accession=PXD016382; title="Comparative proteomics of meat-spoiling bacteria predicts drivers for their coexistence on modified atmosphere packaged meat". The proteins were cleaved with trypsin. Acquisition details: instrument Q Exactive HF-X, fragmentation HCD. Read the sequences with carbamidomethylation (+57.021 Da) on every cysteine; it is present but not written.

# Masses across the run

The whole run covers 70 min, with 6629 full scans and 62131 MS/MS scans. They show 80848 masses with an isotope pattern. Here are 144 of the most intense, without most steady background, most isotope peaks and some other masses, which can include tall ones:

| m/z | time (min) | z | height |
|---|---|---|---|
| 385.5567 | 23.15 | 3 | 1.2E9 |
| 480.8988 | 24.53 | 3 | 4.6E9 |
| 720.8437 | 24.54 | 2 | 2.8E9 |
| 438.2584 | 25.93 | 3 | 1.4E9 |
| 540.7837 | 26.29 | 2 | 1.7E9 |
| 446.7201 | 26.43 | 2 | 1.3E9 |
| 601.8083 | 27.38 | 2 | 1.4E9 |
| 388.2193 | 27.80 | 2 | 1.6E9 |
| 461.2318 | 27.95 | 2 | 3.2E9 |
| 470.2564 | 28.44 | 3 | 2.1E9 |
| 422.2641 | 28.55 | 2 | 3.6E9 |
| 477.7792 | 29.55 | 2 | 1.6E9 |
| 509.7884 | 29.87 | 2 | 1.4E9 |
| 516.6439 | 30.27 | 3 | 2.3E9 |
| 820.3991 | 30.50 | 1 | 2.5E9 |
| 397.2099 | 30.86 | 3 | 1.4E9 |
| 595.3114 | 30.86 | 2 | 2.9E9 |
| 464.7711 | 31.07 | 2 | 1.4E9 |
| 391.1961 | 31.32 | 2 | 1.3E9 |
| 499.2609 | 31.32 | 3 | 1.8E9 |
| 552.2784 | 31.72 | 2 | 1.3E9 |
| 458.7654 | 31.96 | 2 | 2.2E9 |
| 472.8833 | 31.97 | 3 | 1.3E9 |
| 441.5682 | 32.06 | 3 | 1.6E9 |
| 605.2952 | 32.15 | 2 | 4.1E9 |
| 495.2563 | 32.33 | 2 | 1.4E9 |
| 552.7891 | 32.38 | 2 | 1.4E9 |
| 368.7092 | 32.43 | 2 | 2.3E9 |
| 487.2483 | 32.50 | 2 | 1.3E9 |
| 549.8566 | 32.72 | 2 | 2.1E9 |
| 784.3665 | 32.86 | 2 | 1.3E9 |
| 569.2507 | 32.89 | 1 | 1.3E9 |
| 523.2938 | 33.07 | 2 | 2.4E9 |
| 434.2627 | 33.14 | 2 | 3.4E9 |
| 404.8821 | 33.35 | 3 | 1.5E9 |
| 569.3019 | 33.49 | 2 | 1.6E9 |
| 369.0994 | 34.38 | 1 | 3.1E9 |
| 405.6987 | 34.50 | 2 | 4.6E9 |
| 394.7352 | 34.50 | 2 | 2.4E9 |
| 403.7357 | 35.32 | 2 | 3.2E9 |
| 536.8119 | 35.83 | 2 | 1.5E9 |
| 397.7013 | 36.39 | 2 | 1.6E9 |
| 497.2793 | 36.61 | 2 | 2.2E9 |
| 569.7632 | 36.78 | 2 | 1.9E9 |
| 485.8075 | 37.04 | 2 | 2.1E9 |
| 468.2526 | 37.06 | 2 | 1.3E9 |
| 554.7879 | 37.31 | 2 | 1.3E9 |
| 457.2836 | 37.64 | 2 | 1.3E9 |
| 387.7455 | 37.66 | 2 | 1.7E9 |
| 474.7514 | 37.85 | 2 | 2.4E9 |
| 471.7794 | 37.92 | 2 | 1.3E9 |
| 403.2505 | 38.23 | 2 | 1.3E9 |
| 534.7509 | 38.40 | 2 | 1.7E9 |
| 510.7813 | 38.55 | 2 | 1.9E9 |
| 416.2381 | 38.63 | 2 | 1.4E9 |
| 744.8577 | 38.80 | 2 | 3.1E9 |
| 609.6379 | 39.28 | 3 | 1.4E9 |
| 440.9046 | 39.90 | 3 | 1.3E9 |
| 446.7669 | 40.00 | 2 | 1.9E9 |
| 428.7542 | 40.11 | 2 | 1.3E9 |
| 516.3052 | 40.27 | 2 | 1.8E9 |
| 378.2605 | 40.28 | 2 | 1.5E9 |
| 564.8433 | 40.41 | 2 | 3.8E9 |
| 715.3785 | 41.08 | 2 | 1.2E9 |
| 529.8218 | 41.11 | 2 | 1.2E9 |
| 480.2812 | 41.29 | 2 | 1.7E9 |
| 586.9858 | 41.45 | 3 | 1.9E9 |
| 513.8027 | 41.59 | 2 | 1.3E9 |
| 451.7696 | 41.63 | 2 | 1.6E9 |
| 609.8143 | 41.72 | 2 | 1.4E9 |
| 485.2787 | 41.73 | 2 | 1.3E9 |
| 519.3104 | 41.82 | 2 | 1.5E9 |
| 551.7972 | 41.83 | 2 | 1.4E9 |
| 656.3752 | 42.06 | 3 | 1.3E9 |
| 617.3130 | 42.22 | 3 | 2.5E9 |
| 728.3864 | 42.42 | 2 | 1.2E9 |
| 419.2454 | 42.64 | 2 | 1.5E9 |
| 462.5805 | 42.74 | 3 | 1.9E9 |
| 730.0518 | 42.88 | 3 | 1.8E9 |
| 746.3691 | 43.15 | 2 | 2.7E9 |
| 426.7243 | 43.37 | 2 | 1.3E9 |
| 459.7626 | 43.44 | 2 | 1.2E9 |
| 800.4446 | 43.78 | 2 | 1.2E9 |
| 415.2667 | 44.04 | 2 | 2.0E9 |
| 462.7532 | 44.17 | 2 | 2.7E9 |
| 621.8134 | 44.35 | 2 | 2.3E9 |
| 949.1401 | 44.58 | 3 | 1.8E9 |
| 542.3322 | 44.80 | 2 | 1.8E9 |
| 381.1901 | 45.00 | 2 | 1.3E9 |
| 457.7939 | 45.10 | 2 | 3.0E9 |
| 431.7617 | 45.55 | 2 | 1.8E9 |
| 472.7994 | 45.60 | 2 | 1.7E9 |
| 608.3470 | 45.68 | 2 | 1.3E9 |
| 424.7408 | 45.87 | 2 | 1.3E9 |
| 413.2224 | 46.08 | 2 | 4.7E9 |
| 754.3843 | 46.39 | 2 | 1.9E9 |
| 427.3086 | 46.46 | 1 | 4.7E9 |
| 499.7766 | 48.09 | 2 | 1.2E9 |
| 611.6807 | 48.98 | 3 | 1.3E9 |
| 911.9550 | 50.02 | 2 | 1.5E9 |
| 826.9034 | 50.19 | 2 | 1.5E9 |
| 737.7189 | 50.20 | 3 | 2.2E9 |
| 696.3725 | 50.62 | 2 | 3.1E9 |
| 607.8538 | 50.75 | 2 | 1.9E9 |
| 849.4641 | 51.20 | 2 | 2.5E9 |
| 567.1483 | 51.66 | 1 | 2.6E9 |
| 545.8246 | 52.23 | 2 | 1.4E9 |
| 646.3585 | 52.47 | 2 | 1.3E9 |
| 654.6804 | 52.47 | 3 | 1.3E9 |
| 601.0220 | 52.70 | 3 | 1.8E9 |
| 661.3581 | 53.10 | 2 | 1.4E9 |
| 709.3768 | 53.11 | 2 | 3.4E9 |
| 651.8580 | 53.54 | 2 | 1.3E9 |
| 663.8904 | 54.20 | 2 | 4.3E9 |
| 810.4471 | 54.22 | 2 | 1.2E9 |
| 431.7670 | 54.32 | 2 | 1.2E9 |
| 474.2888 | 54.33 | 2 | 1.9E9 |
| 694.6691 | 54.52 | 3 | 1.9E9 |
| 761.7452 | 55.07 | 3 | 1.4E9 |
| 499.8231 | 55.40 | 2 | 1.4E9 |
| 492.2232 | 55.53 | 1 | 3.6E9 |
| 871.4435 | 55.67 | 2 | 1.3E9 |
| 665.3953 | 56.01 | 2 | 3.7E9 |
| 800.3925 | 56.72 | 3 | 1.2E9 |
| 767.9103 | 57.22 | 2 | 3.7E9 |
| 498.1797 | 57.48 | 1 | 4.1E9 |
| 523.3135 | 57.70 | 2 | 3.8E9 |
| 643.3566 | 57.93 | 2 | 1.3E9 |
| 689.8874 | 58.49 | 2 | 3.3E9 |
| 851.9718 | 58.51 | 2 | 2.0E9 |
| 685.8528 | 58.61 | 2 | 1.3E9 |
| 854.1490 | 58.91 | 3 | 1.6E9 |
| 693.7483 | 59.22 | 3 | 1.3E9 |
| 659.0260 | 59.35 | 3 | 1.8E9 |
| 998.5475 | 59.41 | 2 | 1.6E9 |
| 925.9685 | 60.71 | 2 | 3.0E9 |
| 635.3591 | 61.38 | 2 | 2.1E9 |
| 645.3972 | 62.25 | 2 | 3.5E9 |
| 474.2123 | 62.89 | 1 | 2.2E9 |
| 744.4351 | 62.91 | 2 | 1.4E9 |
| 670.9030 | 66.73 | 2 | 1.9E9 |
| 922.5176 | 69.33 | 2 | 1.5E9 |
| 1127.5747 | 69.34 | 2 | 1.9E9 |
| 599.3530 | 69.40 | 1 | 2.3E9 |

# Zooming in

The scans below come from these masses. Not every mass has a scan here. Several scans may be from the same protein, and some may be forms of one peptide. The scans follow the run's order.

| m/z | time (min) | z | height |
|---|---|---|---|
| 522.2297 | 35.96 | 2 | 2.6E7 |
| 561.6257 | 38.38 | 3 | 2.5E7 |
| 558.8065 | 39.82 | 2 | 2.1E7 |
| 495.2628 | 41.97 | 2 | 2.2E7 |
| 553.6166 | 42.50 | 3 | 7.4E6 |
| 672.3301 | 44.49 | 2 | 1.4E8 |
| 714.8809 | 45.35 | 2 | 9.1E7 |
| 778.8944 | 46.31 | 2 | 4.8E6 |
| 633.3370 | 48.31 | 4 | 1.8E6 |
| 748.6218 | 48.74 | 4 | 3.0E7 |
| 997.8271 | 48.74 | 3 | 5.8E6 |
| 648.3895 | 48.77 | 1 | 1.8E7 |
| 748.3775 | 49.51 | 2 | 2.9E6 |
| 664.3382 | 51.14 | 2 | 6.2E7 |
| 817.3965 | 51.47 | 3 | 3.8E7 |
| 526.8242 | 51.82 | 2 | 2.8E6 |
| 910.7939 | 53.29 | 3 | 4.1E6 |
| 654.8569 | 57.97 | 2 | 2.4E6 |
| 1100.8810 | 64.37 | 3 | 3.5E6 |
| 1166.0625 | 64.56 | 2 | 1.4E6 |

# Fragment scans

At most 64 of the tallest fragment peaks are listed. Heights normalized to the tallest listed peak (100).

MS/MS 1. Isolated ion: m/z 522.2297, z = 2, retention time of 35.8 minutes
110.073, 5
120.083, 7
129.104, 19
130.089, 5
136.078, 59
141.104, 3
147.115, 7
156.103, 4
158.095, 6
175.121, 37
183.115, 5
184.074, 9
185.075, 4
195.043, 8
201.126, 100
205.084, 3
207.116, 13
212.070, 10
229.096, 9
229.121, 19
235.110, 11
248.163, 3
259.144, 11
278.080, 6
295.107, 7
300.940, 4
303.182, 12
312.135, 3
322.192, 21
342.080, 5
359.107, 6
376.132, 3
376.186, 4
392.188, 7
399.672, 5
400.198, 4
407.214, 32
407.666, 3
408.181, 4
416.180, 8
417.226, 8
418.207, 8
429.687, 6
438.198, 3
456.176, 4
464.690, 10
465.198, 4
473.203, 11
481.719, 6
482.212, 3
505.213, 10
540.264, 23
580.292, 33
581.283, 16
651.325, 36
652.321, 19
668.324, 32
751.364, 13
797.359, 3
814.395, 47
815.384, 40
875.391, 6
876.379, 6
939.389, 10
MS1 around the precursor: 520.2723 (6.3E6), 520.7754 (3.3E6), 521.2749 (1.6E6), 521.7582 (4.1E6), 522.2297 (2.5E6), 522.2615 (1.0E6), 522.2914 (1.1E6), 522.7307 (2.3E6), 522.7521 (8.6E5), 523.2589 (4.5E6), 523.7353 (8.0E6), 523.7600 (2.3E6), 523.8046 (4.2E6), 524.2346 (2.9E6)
Best hit: unassigned

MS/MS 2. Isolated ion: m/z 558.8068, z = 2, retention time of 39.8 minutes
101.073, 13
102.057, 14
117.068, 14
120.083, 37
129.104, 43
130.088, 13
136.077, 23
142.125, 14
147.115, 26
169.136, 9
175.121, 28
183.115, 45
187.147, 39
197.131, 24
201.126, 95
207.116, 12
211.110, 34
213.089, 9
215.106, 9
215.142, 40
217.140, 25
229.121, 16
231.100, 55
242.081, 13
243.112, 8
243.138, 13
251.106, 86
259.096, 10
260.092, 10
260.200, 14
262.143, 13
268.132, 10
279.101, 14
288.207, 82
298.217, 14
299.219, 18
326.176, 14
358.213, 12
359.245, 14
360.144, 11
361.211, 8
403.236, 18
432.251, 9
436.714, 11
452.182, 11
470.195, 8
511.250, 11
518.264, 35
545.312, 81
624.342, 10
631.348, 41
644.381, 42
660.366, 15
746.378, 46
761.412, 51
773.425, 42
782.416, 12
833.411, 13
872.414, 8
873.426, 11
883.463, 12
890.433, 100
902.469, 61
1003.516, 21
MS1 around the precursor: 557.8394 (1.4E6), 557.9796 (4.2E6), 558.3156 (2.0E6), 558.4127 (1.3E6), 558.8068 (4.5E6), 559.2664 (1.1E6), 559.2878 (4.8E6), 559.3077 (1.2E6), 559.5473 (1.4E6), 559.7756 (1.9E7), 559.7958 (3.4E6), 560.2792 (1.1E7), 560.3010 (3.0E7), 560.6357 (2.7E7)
Best hit: LTEEVGELAR (confident)
From: Nucleotide pyrophosphohydrolase (RAK27_17535, A0AAW9KBE0)
Labelled peaks: 102.057 [imm E]; 175.121 [y1]; 187.147 [a2]; 197.131 [b2-18]; 215.142 [b2]; 326.176 [b3-18]; 359.245 [y3]; 360.144 [int(TEE)]; 545.312 [y5]; 644.381 [y6]; 773.425 [y7]; 902.469 [y8]; 1003.516 [y9]
Probable second peptide in the scan: EVGSDLDDIR (2+), giving 229.121 [b2]; 288.207 [y2]; 403.236 [y3]; 518.264 [y4]; 631.348 [y5]; 746.378 [y6]; 833.411 [y7]; 890.433 [y8]

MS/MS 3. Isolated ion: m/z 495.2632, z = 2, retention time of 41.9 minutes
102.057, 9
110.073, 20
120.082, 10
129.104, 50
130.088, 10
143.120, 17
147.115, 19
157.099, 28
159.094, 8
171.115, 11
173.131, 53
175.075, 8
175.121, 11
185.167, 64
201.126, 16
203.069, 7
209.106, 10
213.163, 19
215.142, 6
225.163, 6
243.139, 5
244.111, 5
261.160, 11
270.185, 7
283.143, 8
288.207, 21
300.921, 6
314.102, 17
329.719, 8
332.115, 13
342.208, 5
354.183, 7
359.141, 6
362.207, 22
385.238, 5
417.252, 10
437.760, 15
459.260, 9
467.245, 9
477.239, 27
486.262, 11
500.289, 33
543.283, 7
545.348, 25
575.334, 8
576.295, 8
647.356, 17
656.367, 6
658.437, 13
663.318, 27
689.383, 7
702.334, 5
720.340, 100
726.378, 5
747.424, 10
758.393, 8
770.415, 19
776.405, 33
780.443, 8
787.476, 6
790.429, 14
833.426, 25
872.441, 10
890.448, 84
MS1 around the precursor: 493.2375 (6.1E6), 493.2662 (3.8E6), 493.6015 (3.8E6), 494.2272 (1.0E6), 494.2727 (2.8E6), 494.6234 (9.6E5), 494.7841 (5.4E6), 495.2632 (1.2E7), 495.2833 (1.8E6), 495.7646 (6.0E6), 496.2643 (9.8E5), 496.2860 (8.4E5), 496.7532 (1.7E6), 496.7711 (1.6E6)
Best hit: VGLGWDTNK (confident)
From: TerD family protein (RAK27_13140, A0AAW9K838)
Labelled peaks: 129.104 [a2]; 130.088 [y1-17]; 147.115 [y1]; 157.099 [b2]; 159.094 [imm W]; 261.160 [y2]; 270.185 [b3]; 359.141 [int(GWD)]; 362.207 [y3]; 477.239 [y4]; 486.262 [parent-18(2+)]; 663.318 [y5]; 702.334 [y6-18]; 720.340 [y6]; 833.426 [y7]; 872.441 [y8-18]; 890.448 [y8]
Probable second peptide in the scan: VIEFPNAAK (2+), giving 213.163 [b2]; 342.208 [b3]; 500.289 [y5]; 647.356 [y6]; 776.405 [y7]

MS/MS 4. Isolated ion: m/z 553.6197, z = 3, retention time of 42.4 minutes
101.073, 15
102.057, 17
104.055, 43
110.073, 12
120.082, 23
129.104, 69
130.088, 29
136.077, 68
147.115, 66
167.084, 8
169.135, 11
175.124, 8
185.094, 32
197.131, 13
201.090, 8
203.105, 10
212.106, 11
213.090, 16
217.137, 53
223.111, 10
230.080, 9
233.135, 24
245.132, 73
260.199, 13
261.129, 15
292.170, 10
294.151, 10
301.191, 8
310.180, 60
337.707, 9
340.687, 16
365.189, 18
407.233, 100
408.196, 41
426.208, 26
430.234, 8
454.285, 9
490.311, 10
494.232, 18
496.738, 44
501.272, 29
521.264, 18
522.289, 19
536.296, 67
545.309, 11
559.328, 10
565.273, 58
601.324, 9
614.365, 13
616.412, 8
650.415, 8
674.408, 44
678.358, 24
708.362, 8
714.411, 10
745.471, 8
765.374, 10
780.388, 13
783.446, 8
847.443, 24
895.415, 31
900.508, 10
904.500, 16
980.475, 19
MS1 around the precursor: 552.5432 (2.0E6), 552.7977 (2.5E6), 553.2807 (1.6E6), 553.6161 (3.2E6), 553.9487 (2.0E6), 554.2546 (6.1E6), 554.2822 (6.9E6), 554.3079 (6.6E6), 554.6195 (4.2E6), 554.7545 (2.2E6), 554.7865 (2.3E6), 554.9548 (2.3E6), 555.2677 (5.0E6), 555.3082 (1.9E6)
Best hit: KVMWYGSQIAEAM[Oxidation]K as its M+1 isotope (probable)
From: Glutathione reductase (gorA, A0AAW9JQB9)
Labelled peaks: 101.073 [imm Q]; 102.057 [imm E]; 104.055 [imm M]; 129.104 [y1-18]; 130.088 [y1-17]; 136.077 [imm Y]; 147.115 [y1]; 294.151 [y2]; 301.191 [y3-64]; 365.189 [y3]; 430.234 [y4-64]; 494.232 [y4]; 501.272 [y5-64]; 565.273 [y5]; 678.358 [y6]; 708.362 [b5]; 765.374 [b6]; 980.475 [b8]

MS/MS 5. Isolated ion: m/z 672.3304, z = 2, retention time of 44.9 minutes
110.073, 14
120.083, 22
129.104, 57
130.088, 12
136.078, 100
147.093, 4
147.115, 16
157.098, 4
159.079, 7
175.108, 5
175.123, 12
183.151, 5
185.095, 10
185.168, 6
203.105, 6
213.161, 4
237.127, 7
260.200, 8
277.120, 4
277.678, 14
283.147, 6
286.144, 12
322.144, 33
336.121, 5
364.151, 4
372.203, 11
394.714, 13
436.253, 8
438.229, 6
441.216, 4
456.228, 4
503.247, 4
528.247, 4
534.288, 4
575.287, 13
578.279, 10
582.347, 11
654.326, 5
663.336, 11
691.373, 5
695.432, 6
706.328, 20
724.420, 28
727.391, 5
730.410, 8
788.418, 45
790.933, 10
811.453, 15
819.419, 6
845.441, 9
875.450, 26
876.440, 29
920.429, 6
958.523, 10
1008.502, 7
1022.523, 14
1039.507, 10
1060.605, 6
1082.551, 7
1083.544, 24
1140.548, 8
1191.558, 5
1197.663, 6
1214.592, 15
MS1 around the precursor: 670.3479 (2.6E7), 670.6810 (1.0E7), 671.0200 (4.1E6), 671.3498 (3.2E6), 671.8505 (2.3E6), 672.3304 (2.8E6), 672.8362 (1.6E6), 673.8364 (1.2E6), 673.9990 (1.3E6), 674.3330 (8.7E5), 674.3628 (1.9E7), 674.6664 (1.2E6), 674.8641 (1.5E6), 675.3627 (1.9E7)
Best hit: TGYFSPLGQM[Oxidation]AR (likely)
From: Nucleotide pyrophosphohydrolase (RAK27_17535, A0AAW9KBE0), if the peptide is right
Labelled peaks: 120.083 [imm F]; 136.078 [imm Y]; 159.079 [b2]; 175.123 [y1]; 322.144 [b3]; 394.714 [y7(2+)]; 438.229 [y8(2+)]; 503.247 [y9-17(2+)]; 578.279 [y5]; 724.420 [y7-64]; 788.418 [y7]; 811.453 [y8-64]; 875.450 [y8]; 958.523 [y9-64]; 1022.523 [y9]
Probable second peptide in the scan: TTTYGIMGVEDR (2+), giving 203.105 [b2]; 575.287 [y5]; 706.328 [y6]; 819.419 [y7]; 876.440 [y8]; 1039.507 [y9]; 1140.548 [y10]

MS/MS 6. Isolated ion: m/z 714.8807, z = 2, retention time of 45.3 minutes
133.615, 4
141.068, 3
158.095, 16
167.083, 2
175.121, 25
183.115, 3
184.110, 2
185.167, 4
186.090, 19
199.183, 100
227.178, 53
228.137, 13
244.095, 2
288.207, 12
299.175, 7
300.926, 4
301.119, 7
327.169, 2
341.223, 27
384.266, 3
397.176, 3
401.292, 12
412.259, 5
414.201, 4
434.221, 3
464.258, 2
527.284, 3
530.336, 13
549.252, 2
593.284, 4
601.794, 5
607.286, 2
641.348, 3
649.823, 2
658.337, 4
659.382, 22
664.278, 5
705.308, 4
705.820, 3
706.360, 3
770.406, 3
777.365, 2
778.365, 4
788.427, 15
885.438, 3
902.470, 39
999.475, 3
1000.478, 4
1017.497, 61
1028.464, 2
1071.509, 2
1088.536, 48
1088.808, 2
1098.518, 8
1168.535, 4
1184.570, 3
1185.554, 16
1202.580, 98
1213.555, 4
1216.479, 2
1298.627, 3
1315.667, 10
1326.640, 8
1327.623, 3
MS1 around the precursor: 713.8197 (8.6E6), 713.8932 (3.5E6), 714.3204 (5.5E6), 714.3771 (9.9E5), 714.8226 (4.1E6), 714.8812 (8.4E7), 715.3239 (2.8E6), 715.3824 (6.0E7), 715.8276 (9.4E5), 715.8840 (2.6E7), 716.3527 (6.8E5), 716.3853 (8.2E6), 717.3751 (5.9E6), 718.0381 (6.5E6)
Best hit: ILNADNEEELIR (confident)
From: TerD family protein (RAK27_13140, A0AAW9K838)
Labelled peaks: 158.095 [y1-17]; 175.121 [y1]; 186.090 [int(NA)]; 199.183 [a2]; 227.178 [b2]; 228.137 [int(LN)]; 244.095 [int(NE)]; 288.207 [y2]; 299.175 [int(LNA)]; 301.119 [int(NAD)]; 341.223 [b3]; 384.266 [y3-17]; 401.292 [y3]; 412.259 [b4]; 414.201 [int(LNAD)]; 527.284 [b5]; 530.336 [y4]; 593.284 [y10-17(2+)]; 601.794 [y10(2+)]; 649.823 [y11-17(2+)]; 658.337 [y11(2+)]; 659.382 [y5]; 706.360 [parent-17(2+)]; 788.427 [y6]; 885.438 [y7-17]; 902.470 [y7]; 1000.478 [y8-17]; 1017.497 [y8]; 1028.464 [b9]; 1071.509 [y9-17]; 1088.536 [y9]; 1184.570 [y10-18]; 1185.554 [y10-17]; 1202.580 [y10]; 1315.667 [y11]

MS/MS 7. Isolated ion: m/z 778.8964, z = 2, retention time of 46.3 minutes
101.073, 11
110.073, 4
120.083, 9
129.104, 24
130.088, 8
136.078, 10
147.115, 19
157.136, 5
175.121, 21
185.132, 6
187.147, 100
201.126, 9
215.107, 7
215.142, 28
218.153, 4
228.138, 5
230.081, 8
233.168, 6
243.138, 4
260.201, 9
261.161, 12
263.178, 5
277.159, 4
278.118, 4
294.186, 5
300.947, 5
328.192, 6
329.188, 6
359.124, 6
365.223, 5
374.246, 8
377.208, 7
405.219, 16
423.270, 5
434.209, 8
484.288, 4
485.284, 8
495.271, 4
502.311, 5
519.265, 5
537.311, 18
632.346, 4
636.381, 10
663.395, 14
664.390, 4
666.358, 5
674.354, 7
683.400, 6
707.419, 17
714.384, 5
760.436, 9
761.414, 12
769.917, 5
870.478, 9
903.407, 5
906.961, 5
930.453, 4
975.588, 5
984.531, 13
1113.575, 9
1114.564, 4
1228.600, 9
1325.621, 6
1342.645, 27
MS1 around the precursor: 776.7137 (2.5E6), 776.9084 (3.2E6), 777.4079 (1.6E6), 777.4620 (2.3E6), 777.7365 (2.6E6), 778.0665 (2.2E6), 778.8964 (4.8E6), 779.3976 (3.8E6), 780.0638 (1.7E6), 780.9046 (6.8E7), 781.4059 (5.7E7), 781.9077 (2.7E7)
Best hit: TINDENYAVNYLK (confident)
From: AzlC family ABC transporter permease (RAK27_03630, A0AAW9JVR9)
Labelled peaks: 129.104 [y1-18]; 130.088 [y1-17]; 136.078 [imm Y]; 147.115 [y1]; 187.147 [a2]; 215.142 [b2]; 228.138 [int(IN)]; 230.081 [int(ND)]; 260.201 [y2]; 277.159 [int(YL)]; 278.118 [int(NY)]; 329.188 [b3]; 359.124 [int(NDE)]; 423.270 [y3]; 537.311 [y4]; 636.381 [y5]; 707.419 [y6]; 870.478 [y7]; 984.531 [y8]; 1113.575 [y9]; 1228.600 [y10]; 1325.621 [y11-17]; 1342.645 [y11]

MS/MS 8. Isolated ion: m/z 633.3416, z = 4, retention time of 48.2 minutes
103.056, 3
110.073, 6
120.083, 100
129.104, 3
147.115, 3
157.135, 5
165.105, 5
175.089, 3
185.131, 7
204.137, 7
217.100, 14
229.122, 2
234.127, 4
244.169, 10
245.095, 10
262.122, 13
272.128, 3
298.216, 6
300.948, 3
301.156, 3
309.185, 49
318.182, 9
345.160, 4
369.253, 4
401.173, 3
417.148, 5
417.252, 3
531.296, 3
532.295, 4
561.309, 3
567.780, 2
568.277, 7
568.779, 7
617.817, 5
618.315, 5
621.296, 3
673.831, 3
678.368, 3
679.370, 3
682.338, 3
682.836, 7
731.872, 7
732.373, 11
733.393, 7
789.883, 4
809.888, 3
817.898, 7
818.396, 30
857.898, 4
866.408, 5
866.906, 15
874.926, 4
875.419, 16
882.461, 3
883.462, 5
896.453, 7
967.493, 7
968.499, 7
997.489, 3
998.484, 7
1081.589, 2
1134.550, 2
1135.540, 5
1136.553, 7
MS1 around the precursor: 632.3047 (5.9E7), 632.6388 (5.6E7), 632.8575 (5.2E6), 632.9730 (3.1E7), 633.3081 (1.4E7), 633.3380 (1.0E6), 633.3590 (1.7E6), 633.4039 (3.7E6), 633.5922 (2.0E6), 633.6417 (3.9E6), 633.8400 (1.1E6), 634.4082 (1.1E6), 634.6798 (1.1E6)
Best hit: no reliable match

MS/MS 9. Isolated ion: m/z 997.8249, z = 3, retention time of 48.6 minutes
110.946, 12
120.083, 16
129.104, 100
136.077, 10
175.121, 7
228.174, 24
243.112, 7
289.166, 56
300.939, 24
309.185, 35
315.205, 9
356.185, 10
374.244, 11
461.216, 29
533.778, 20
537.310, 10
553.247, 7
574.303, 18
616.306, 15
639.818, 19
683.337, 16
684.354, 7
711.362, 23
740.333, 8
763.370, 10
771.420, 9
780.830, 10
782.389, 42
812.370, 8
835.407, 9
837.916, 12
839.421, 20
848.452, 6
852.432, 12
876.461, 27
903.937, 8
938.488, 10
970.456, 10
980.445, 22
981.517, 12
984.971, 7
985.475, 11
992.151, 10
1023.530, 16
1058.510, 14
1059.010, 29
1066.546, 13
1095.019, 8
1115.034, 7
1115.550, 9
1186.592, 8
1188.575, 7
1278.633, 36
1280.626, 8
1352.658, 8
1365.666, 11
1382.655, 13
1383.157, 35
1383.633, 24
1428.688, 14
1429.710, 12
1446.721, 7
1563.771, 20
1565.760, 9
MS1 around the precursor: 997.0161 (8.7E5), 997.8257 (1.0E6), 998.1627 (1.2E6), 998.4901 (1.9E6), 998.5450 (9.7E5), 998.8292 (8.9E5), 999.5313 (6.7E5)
Best hit: VKSDADFIFYNQPTSPDGAVQHLGDNR (confident)
From: TerD family protein (RAK27_13140, A0AAW9K838)
Labelled peaks: 120.083 [imm F]; 136.077 [imm Y]; 175.121 [y1]; 228.174 [b2]; 243.112 [int(NQ)]; 289.166 [y2]; 315.205 [b3]; 356.185 [y6(2+)]; 461.216 [y4]; 533.778 [y10(2+)]; 553.247 [int(FYNQ)]; 574.303 [y5]; 616.306 [b6]; 639.818 [y12(2+)]; 683.337 [y13(2+)]; 711.362 [y6]; 763.370 [b7]; 782.389 [y15(2+)]; 837.916 [y16-17(2+)]; 839.421 [y7]; 876.461 [b8]; 938.488 [y8]; 984.971 [y18(2+)]; 985.475 [y18(2+) isotope]; 992.151 [parent-17(3+)]; 1023.530 [b9]; 1058.510 [y19(2+)]; 1059.010 [y19(2+) isotope]; 1066.546 [y10]; 1186.592 [b10]; 1188.575 [y21(2+)]; 1278.633 [y12]; 1365.666 [y13]; 1382.655 [y25(2+)]; 1383.157 [y25(2+) isotope]; 1428.688 [b12]; 1563.771 [y15]

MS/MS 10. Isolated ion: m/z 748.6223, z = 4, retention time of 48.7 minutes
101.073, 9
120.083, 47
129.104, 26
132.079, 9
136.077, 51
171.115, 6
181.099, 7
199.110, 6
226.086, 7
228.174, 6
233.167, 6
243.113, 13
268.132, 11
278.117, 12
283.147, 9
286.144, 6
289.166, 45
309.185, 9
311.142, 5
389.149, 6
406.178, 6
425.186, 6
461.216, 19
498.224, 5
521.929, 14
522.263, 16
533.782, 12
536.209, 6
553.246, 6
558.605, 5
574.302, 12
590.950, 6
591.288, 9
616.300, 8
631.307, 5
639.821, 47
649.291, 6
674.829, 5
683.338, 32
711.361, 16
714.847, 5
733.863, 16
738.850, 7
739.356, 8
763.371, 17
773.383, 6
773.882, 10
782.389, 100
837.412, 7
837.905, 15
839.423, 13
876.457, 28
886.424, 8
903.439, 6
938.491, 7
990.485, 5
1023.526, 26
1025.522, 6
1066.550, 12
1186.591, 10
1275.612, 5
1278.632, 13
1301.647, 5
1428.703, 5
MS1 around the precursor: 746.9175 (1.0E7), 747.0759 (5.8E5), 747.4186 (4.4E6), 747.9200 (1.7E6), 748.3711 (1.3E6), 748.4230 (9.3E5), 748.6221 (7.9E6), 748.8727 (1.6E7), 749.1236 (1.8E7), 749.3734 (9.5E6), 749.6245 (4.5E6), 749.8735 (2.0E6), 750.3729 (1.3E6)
The same neutral mass as scan 9, at another charge and at about the same time. Shared peaks include that scan's y7, y8, y10, y10(2+), y12, y12(2+), y13(2+) and y15(2+).
Best hit: VKSDADFIFYNQPTSPDGAVQHLGDNR (confident)
From: TerD family protein (RAK27_13140, A0AAW9K838)
Labelled peaks: 101.073 [imm Q]; 120.083 [imm F]; 136.077 [imm Y]; 171.115 [int(AV)]; 181.099 [int(PT-18)]; 199.110 [int(PT)]; 228.174 [b2]; 243.113 [int(NQ)]; 268.132 [int(PTS-18)]; 278.117 [int(YN)]; 283.147 [int(FY-28)]; 286.144 [int(PTS)]; 289.166 [y2]; 311.142 [int(FY)]; 406.178 [int(YNQ)]; 425.186 [int(FYN)]; 461.216 [y4]; 498.224 [int(PTSPD)]; 521.929 [y15(3+)]; 522.263 [y15(3+) isotope]; 533.782 [y10(2+)]; 553.246 [int(FYNQ)]; 574.302 [y5]; 591.288 [y11(2+)]; 616.300 [b6]; 631.307 [y12-17(2+)]; 639.821 [y12(2+)]; 674.829 [y13-17(2+)]; 683.338 [y13(2+)]; 711.361 [y6]; 714.847 [b12(2+)]; 733.863 [y14(2+)]; 763.371 [b7]; 773.383 [y15-18(2+)]; 773.882 [y15-17(2+)]; 782.389 [y15(2+)]; 837.412 [y16-18(2+)]; 837.905 [y16-17(2+)]; 839.423 [y7]; 876.457 [b8]; 903.439 [y17(2+)]; 938.491 [y8]; 1023.526 [b9]; 1066.550 [y10]; 1186.591 [b10]; 1278.632 [y12]; 1428.703 [b12]

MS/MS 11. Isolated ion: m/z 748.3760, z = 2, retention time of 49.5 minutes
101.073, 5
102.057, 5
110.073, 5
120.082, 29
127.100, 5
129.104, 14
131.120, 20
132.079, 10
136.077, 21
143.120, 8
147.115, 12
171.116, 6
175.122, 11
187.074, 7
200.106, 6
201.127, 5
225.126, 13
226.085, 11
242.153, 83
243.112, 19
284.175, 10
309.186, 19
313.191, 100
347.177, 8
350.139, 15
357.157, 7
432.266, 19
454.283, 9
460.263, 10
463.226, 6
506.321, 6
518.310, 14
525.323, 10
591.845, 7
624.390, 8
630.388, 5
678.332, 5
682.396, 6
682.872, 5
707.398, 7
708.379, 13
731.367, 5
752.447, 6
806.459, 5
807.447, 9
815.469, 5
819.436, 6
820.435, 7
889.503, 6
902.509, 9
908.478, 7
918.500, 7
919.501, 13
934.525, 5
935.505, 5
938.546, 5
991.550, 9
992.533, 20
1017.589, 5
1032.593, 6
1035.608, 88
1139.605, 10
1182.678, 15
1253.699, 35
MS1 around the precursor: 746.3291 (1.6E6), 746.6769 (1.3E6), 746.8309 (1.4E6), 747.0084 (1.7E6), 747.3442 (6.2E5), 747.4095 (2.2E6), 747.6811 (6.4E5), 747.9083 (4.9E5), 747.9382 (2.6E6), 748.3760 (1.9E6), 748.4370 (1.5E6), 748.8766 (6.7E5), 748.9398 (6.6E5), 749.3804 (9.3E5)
Best hit: NQNFGQVSN[Deamidated]AFIR (probable)
From: TerD family protein (RAK27_13140, A0AAW9K838)
Labelled peaks: 101.073 [imm Q]; 120.082 [imm F]; 175.122 [y1]; 226.085 [b2-17]; 243.112 [b2]; 357.157 [b3]; 506.321 [y4]; 708.379 [y6]; 807.447 [y7]; 935.505 [y8]; 992.533 [y9]; 1139.605 [y10]

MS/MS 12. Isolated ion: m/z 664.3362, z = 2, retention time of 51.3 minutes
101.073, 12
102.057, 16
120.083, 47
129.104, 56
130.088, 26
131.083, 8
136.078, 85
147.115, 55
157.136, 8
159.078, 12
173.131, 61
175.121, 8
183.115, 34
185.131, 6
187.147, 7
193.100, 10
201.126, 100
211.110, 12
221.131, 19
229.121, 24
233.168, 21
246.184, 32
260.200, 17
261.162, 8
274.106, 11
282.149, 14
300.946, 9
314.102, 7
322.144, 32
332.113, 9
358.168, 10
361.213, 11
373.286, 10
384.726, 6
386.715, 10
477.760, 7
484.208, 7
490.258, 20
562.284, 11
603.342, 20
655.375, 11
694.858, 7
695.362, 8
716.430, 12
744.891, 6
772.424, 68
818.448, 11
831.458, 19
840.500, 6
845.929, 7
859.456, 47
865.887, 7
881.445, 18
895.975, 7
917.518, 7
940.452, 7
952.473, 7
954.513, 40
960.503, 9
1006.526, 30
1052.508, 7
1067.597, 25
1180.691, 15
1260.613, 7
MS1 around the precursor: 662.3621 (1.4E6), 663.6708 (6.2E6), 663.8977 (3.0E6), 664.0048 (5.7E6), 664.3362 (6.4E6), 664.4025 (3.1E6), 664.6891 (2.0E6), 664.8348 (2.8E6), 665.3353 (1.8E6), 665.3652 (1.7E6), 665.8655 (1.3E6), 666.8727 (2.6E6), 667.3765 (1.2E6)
Best hit: TGYFSPLGQMAR (confident)
From: Nucleotide pyrophosphohydrolase (RAK27_17535, A0AAW9KBE0)
Labelled peaks: 101.073 [imm Q]; 120.083 [imm F]; 131.083 [a2]; 136.078 [imm Y]; 159.078 [b2]; 175.121 [y1]; 322.144 [b3]; 386.715 [y7(2+)]; 562.284 [y5]; 772.424 [y7]; 859.456 [y8]; 1006.526 [y9]

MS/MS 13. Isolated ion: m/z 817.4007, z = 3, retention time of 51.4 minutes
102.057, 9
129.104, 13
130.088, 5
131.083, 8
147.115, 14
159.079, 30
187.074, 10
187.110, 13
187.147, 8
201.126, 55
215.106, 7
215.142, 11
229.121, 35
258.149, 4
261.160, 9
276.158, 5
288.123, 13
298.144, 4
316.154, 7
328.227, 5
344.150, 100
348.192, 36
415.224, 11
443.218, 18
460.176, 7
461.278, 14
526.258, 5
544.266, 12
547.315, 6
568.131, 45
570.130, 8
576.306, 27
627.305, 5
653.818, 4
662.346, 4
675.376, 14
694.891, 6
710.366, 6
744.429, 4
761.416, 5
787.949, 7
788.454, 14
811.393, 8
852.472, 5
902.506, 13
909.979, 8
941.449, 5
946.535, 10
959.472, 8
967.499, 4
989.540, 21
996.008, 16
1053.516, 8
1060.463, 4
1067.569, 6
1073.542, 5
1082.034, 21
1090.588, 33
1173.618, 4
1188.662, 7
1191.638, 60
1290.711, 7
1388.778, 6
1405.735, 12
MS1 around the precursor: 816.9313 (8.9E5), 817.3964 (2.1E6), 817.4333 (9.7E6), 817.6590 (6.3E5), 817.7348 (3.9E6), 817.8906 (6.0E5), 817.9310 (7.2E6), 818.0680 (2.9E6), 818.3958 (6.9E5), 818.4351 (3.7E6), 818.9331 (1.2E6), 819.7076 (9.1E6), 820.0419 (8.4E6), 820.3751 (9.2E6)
Best hit: TGEGDGDDESVTVELGKVDSAIEK (confident)
From: TerD family protein (RAK27_13140, A0AAW9K838)
Labelled peaks: 102.057 [imm E]; 129.104 [y1-18]; 130.088 [y1-17]; 131.083 [a2]; 147.115 [y1]; 159.079 [b2]; 258.149 [y2-18]; 276.158 [y2]; 288.123 [b3]; 298.144 [int(ESV-18)]; 316.154 [int(ESV)]; 460.176 [b5]; 547.315 [y5]; 662.346 [y6]; 694.891 [y13(2+)]; 744.429 [y14(2+)]; 761.416 [y7]; 787.949 [y15(2+)]; 811.393 [parent-18(3+)]; 852.472 [y16(2+)]; 909.979 [y17(2+)]; 946.535 [y9]; 967.499 [y18(2+)]; 996.008 [y19(2+)]; 1053.516 [y20(2+)]; 1082.034 [y21(2+)]; 1188.662 [y11]; 1388.778 [y13]
Probable second peptide in the scan: DIDVTTSNLVDISNK (2+), giving 229.121 [b2]; 261.160 [y2]; 344.150 [b3]; 348.192 [y3]; 443.218 [b4]; 461.278 [y4]; 544.266 [b5]; 576.306 [y5]; 675.376 [y6]; 902.506 [y8]; 989.540 [y9]; 1090.588 [y10]; 1191.638 [y11]; 1290.711 [y12]; 1405.735 [y13]

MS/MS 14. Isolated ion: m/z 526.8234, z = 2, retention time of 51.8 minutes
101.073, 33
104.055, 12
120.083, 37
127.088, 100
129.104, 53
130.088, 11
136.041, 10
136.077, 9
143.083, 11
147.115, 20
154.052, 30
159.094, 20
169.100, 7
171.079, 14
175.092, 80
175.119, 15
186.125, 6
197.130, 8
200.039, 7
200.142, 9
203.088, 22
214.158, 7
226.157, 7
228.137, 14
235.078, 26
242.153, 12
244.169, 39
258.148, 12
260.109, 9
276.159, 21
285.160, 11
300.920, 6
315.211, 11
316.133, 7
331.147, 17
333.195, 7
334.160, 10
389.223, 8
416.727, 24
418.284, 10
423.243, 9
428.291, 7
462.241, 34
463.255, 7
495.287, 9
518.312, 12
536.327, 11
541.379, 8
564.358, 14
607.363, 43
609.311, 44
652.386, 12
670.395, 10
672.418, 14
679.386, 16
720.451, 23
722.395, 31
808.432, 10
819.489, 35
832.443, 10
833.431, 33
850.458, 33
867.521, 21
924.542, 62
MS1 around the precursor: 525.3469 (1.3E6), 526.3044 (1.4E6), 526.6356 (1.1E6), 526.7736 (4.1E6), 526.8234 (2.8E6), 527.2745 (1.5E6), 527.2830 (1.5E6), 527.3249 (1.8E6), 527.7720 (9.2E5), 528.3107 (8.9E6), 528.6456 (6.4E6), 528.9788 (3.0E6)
Best hit: KGFIALFTR (confident)
From: AzlC family ABC transporter permease (RAK27_03630, A0AAW9JVR9)
Labelled peaks: 120.083 [imm F]; 169.100 [b2-17]; 175.119 [y1]; 186.125 [b2]; 333.195 [b3]; 423.243 [y3]; 518.312 [parent-17(2+)]; 536.327 [y4]; 607.363 [y5]; 720.451 [y6]; 867.521 [y7]; 924.542 [y8]
Probable second peptide in the scan: SM[Oxidation]FMLLAPK (2+), giving 147.115 [y1]; 235.078 [b2]; 244.169 [y2]; 428.291 [y4]; 541.379 [y5]; 672.418 [y6]; 819.489 [y7]

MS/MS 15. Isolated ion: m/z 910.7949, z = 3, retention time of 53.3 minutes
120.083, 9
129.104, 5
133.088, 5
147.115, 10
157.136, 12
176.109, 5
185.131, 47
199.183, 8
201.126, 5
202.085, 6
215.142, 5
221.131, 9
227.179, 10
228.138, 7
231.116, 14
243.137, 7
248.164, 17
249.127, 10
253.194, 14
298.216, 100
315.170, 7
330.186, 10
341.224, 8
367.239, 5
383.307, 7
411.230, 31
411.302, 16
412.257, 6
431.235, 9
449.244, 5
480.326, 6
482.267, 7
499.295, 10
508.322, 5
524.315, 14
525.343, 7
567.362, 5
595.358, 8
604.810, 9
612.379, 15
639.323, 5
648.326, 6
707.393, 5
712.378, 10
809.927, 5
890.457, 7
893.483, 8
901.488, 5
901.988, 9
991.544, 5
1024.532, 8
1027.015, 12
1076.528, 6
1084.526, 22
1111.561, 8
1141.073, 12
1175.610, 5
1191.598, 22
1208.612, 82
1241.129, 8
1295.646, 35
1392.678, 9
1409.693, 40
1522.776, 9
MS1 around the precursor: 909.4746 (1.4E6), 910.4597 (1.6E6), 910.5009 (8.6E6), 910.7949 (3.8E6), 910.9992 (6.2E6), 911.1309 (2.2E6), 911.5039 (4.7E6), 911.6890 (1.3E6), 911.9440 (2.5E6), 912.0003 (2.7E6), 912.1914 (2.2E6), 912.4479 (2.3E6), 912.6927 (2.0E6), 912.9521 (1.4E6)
Best hit: FTVTIDSADERNQNFGQVSNAFIR as its M+1 isotope (probable)
From: TerD family protein (RAK27_13140, A0AAW9K838)
Labelled peaks: 120.083 [imm F]; 221.131 [a2]; 231.116 [b2-18]; 249.127 [b2]; 330.186 [b3-18]; 431.235 [b4-18]; 449.244 [b4]; 707.393 [y6]; 890.457 [y15(2+)]; 991.544 [y9]; 1027.015 [y18(2+)]; 1084.526 [y19(2+)]; 1141.073 [y20(2+)]; 1191.598 [y21(2+)]; 1241.129 [y22(2+)]

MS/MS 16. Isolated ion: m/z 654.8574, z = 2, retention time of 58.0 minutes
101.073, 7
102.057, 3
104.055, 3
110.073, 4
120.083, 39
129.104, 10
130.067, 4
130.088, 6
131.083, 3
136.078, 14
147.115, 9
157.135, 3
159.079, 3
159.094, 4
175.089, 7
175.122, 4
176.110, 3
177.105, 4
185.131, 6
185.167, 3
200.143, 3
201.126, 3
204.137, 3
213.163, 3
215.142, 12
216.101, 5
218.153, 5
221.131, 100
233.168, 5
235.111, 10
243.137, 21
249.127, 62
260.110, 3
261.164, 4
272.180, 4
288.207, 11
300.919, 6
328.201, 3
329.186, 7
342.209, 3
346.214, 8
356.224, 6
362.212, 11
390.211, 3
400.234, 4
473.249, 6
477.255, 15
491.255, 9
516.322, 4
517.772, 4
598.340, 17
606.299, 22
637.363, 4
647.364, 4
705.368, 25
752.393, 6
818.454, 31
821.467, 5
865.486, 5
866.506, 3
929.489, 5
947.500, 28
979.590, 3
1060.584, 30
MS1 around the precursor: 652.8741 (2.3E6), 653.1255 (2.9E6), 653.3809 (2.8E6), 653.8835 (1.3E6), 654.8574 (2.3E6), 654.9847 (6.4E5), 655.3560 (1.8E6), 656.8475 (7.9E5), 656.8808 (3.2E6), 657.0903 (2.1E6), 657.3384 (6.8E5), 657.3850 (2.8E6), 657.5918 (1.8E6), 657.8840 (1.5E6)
Best hit: TFLELVEMQAK (confident)
From: Prenyltransferase (RAK27_00705, A0AAW9JU10)
Labelled peaks: 101.073 [imm Q]; 102.057 [imm E]; 104.055 [imm M]; 120.083 [imm F]; 129.104 [y1-18]; 130.088 [y1-17]; 147.115 [y1]; 185.167 [int(LV-28)]; 200.143 [y2-18]; 201.126 [y2-17]; 213.163 [int(LV)]; 215.142 [int(LE-28)]; 218.153 [y2]; 221.131 [a2]; 233.168 [int(FL-28)]; 243.137 [int(LE)]; 249.127 [b2]; 260.110 [int(MQ)]; 261.164 [int(FL)]; 328.201 [y3-18]; 329.186 [y3-17]; 342.209 [int(ELV)]; 346.214 [y3]; 356.224 [int(LEL)]; 362.212 [b3]; 390.211 [int(FLE)]; 473.249 [b4-18]; 477.255 [y4]; 491.255 [b4]; 606.299 [y5]; 705.368 [y6]; 818.454 [y7]; 929.489 [y8-18]; 947.500 [y8]; 1060.584 [y9]

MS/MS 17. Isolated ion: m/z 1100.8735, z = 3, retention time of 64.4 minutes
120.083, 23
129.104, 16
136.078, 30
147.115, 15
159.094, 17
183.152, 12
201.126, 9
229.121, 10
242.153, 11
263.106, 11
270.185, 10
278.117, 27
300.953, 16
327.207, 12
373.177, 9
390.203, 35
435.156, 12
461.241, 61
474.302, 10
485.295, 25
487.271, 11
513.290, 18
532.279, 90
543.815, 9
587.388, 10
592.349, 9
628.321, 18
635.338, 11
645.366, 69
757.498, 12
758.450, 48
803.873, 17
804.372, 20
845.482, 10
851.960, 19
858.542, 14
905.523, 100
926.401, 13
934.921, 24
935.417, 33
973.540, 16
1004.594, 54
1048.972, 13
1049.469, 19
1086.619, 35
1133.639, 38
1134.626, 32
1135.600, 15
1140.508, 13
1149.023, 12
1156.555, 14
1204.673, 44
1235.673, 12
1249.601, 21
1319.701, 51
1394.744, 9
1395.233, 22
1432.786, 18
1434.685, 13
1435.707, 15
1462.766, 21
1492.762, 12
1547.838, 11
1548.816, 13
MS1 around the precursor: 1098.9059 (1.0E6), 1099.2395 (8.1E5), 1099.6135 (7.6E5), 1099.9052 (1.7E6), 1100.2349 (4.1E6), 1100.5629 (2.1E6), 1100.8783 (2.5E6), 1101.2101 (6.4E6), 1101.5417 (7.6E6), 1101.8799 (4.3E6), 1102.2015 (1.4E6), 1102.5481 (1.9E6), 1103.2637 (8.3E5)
Best hit: VGLGWDTNKYDGQGDFDLDAEVFLLAANEK (confident)
From: TerD family protein (RAK27_13140, A0AAW9K838)
Labelled peaks: 120.083 [imm F]; 129.104 [a2]; 136.078 [imm Y]; 147.115 [y1]; 159.094 [imm W]; 201.126 [int(DL-28)]; 229.121 [int(DL)]; 263.106 [int(DF)]; 270.185 [b3]; 327.207 [b4]; 373.177 [y3-17]; 390.203 [y3]; 435.156 [int(GDFD)]; 461.241 [y4]; 485.295 [a5]; 513.290 [b5]; 532.279 [y5]; 628.321 [b6]; 645.366 [y6]; 758.450 [y7]; 803.873 [b15(2+)]; 804.372 [b15(2+) isotope]; 905.523 [y8]; 926.401 [b17-17(2+)]; 934.921 [b17(2+)]; 935.417 [b17(2+) isotope]; 1004.594 [y9]; 1048.972 [b19(2+)]; 1049.469 [b19(2+) isotope]; 1133.639 [y10]; 1140.508 [b21-17(2+)]; 1149.023 [b21(2+)]; 1156.555 [y21-18(2+)]; 1204.673 [y11]; 1249.601 [b11]; 1319.701 [y12]; 1432.786 [y13]; 1434.685 [b13]

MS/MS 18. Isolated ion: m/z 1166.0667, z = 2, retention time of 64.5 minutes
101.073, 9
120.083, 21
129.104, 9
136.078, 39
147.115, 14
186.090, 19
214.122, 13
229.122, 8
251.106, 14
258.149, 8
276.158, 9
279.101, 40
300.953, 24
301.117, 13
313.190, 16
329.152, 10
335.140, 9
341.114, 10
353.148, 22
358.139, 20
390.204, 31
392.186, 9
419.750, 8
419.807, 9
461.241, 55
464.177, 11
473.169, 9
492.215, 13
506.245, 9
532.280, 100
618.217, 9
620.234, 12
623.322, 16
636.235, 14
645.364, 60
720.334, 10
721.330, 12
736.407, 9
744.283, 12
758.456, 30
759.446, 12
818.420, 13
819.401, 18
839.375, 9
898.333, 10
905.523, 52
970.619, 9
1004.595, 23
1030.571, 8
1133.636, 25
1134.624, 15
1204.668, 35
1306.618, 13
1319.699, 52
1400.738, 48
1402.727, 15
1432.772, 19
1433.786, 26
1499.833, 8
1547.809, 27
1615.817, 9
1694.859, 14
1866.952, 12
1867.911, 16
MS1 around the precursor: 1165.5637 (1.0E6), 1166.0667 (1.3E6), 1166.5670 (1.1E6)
Best hit: YDGQGDFDLDAEVFLLAANEK as its M+1 isotope (confident)
From: TerD family protein (RAK27_13140, A0AAW9K838)
Labelled peaks: 101.073 [imm Q]; 120.083 [imm F]; 129.104 [y1-18]; 136.078 [imm Y]; 147.115 [y1]; 186.090 [int(GQ)]; 229.122 [int(DL)]; 251.106 [a2]; 258.149 [y2-18]; 276.158 [y2]; 279.101 [b2]; 301.117 [int(DGQ)]; 358.139 [int(DGQG)]; 390.204 [y3]; 461.241 [y4]; 464.177 [b4]; 532.280 [y5]; 618.217 [b6-18]; 636.235 [b6]; 645.364 [y6]; 758.456 [y7]; 898.333 [b8]; 905.523 [y8]; 1004.595 [y9]; 1133.636 [y10]; 1204.668 [y11]; 1319.699 [y12]; 1432.772 [y13]; 1433.786 [y13 isotope]; 1547.809 [y14]; 1866.952 [y17]

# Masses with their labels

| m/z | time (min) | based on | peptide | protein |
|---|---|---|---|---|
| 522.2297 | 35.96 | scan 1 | unknown | - |
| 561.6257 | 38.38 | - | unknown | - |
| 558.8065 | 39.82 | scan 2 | LTEEVGELAR | Nucleotide pyrophosphohydrolase (A0AAW9KBE0) |
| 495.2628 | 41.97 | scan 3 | VGLGWDTNK | TerD family protein (A0AAW9K838) |
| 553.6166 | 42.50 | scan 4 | KVMWYGSQIAEAM[Oxidation]K as its M+1 isotope | gorA |
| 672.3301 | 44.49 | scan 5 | TGYFSPLGQM[Oxidation]AR (uncertain) | Nucleotide pyrophosphohydrolase (A0AAW9KBE0), if the peptide is right |
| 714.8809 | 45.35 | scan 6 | ILNADNEEELIR | TerD family protein (A0AAW9K838) |
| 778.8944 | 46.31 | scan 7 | TINDENYAVNYLK | AzlC family ABC transporter permease (A0AAW9JVR9) |
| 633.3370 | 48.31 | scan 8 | unknown | - |
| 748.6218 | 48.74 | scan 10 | VKSDADFIFYNQPTSPDGAVQHLGDNR | TerD family protein (A0AAW9K838) |
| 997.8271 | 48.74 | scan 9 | VKSDADFIFYNQPTSPDGAVQHLGDNR | TerD family protein (A0AAW9K838) |
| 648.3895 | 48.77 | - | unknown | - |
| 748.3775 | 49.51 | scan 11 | NQNFGQVSN[Deamidated]AFIR | TerD family protein (A0AAW9K838) |
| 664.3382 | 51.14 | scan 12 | TGYFSPLGQMAR | Nucleotide pyrophosphohydrolase (A0AAW9KBE0) |
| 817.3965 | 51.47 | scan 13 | TGEGDGDDESVTVELGKVDSAIEK | TerD family protein (A0AAW9K838) |
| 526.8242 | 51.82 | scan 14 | KGFIALFTR | AzlC family ABC transporter permease (A0AAW9JVR9) |
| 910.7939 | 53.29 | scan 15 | FTVTIDSADERNQNFGQVSNAFIR as its M+1 isotope | TerD family protein (A0AAW9K838) |
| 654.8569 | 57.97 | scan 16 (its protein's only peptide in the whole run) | TFLELVEMQAK | Prenyltransferase (A0AAW9JU10) (rests on one peptide) |
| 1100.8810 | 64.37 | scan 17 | VGLGWDTNKYDGQGDFDLDAEVFLLAANEK | TerD family protein (A0AAW9K838) |
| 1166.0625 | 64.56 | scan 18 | YDGQGDFDLDAEVFLLAANEK as its M+1 isotope | TerD family protein (A0AAW9K838) |

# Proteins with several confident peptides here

- Scans 2 and 12: 2 peptides of Nucleotide pyrophosphohydrolase (RAK27_17535, A0AAW9KBE0). These scans cover residues 14-35 of its 104 residues. Scan 5 may belong here too.
- Scans 3, 6, 9, 10, 11, 13, 15, 17 and 18: 8 peptides of TerD family protein (RAK27_13140, A0AAW9K838). These scans cover residues 25-105 and 108-143 of its 193 residues.
- Scans 7 and 14: 2 peptides of AzlC family ABC transporter permease (RAK27_03630, A0AAW9JVR9). These scans cover residues 100-121 of its 254 residues.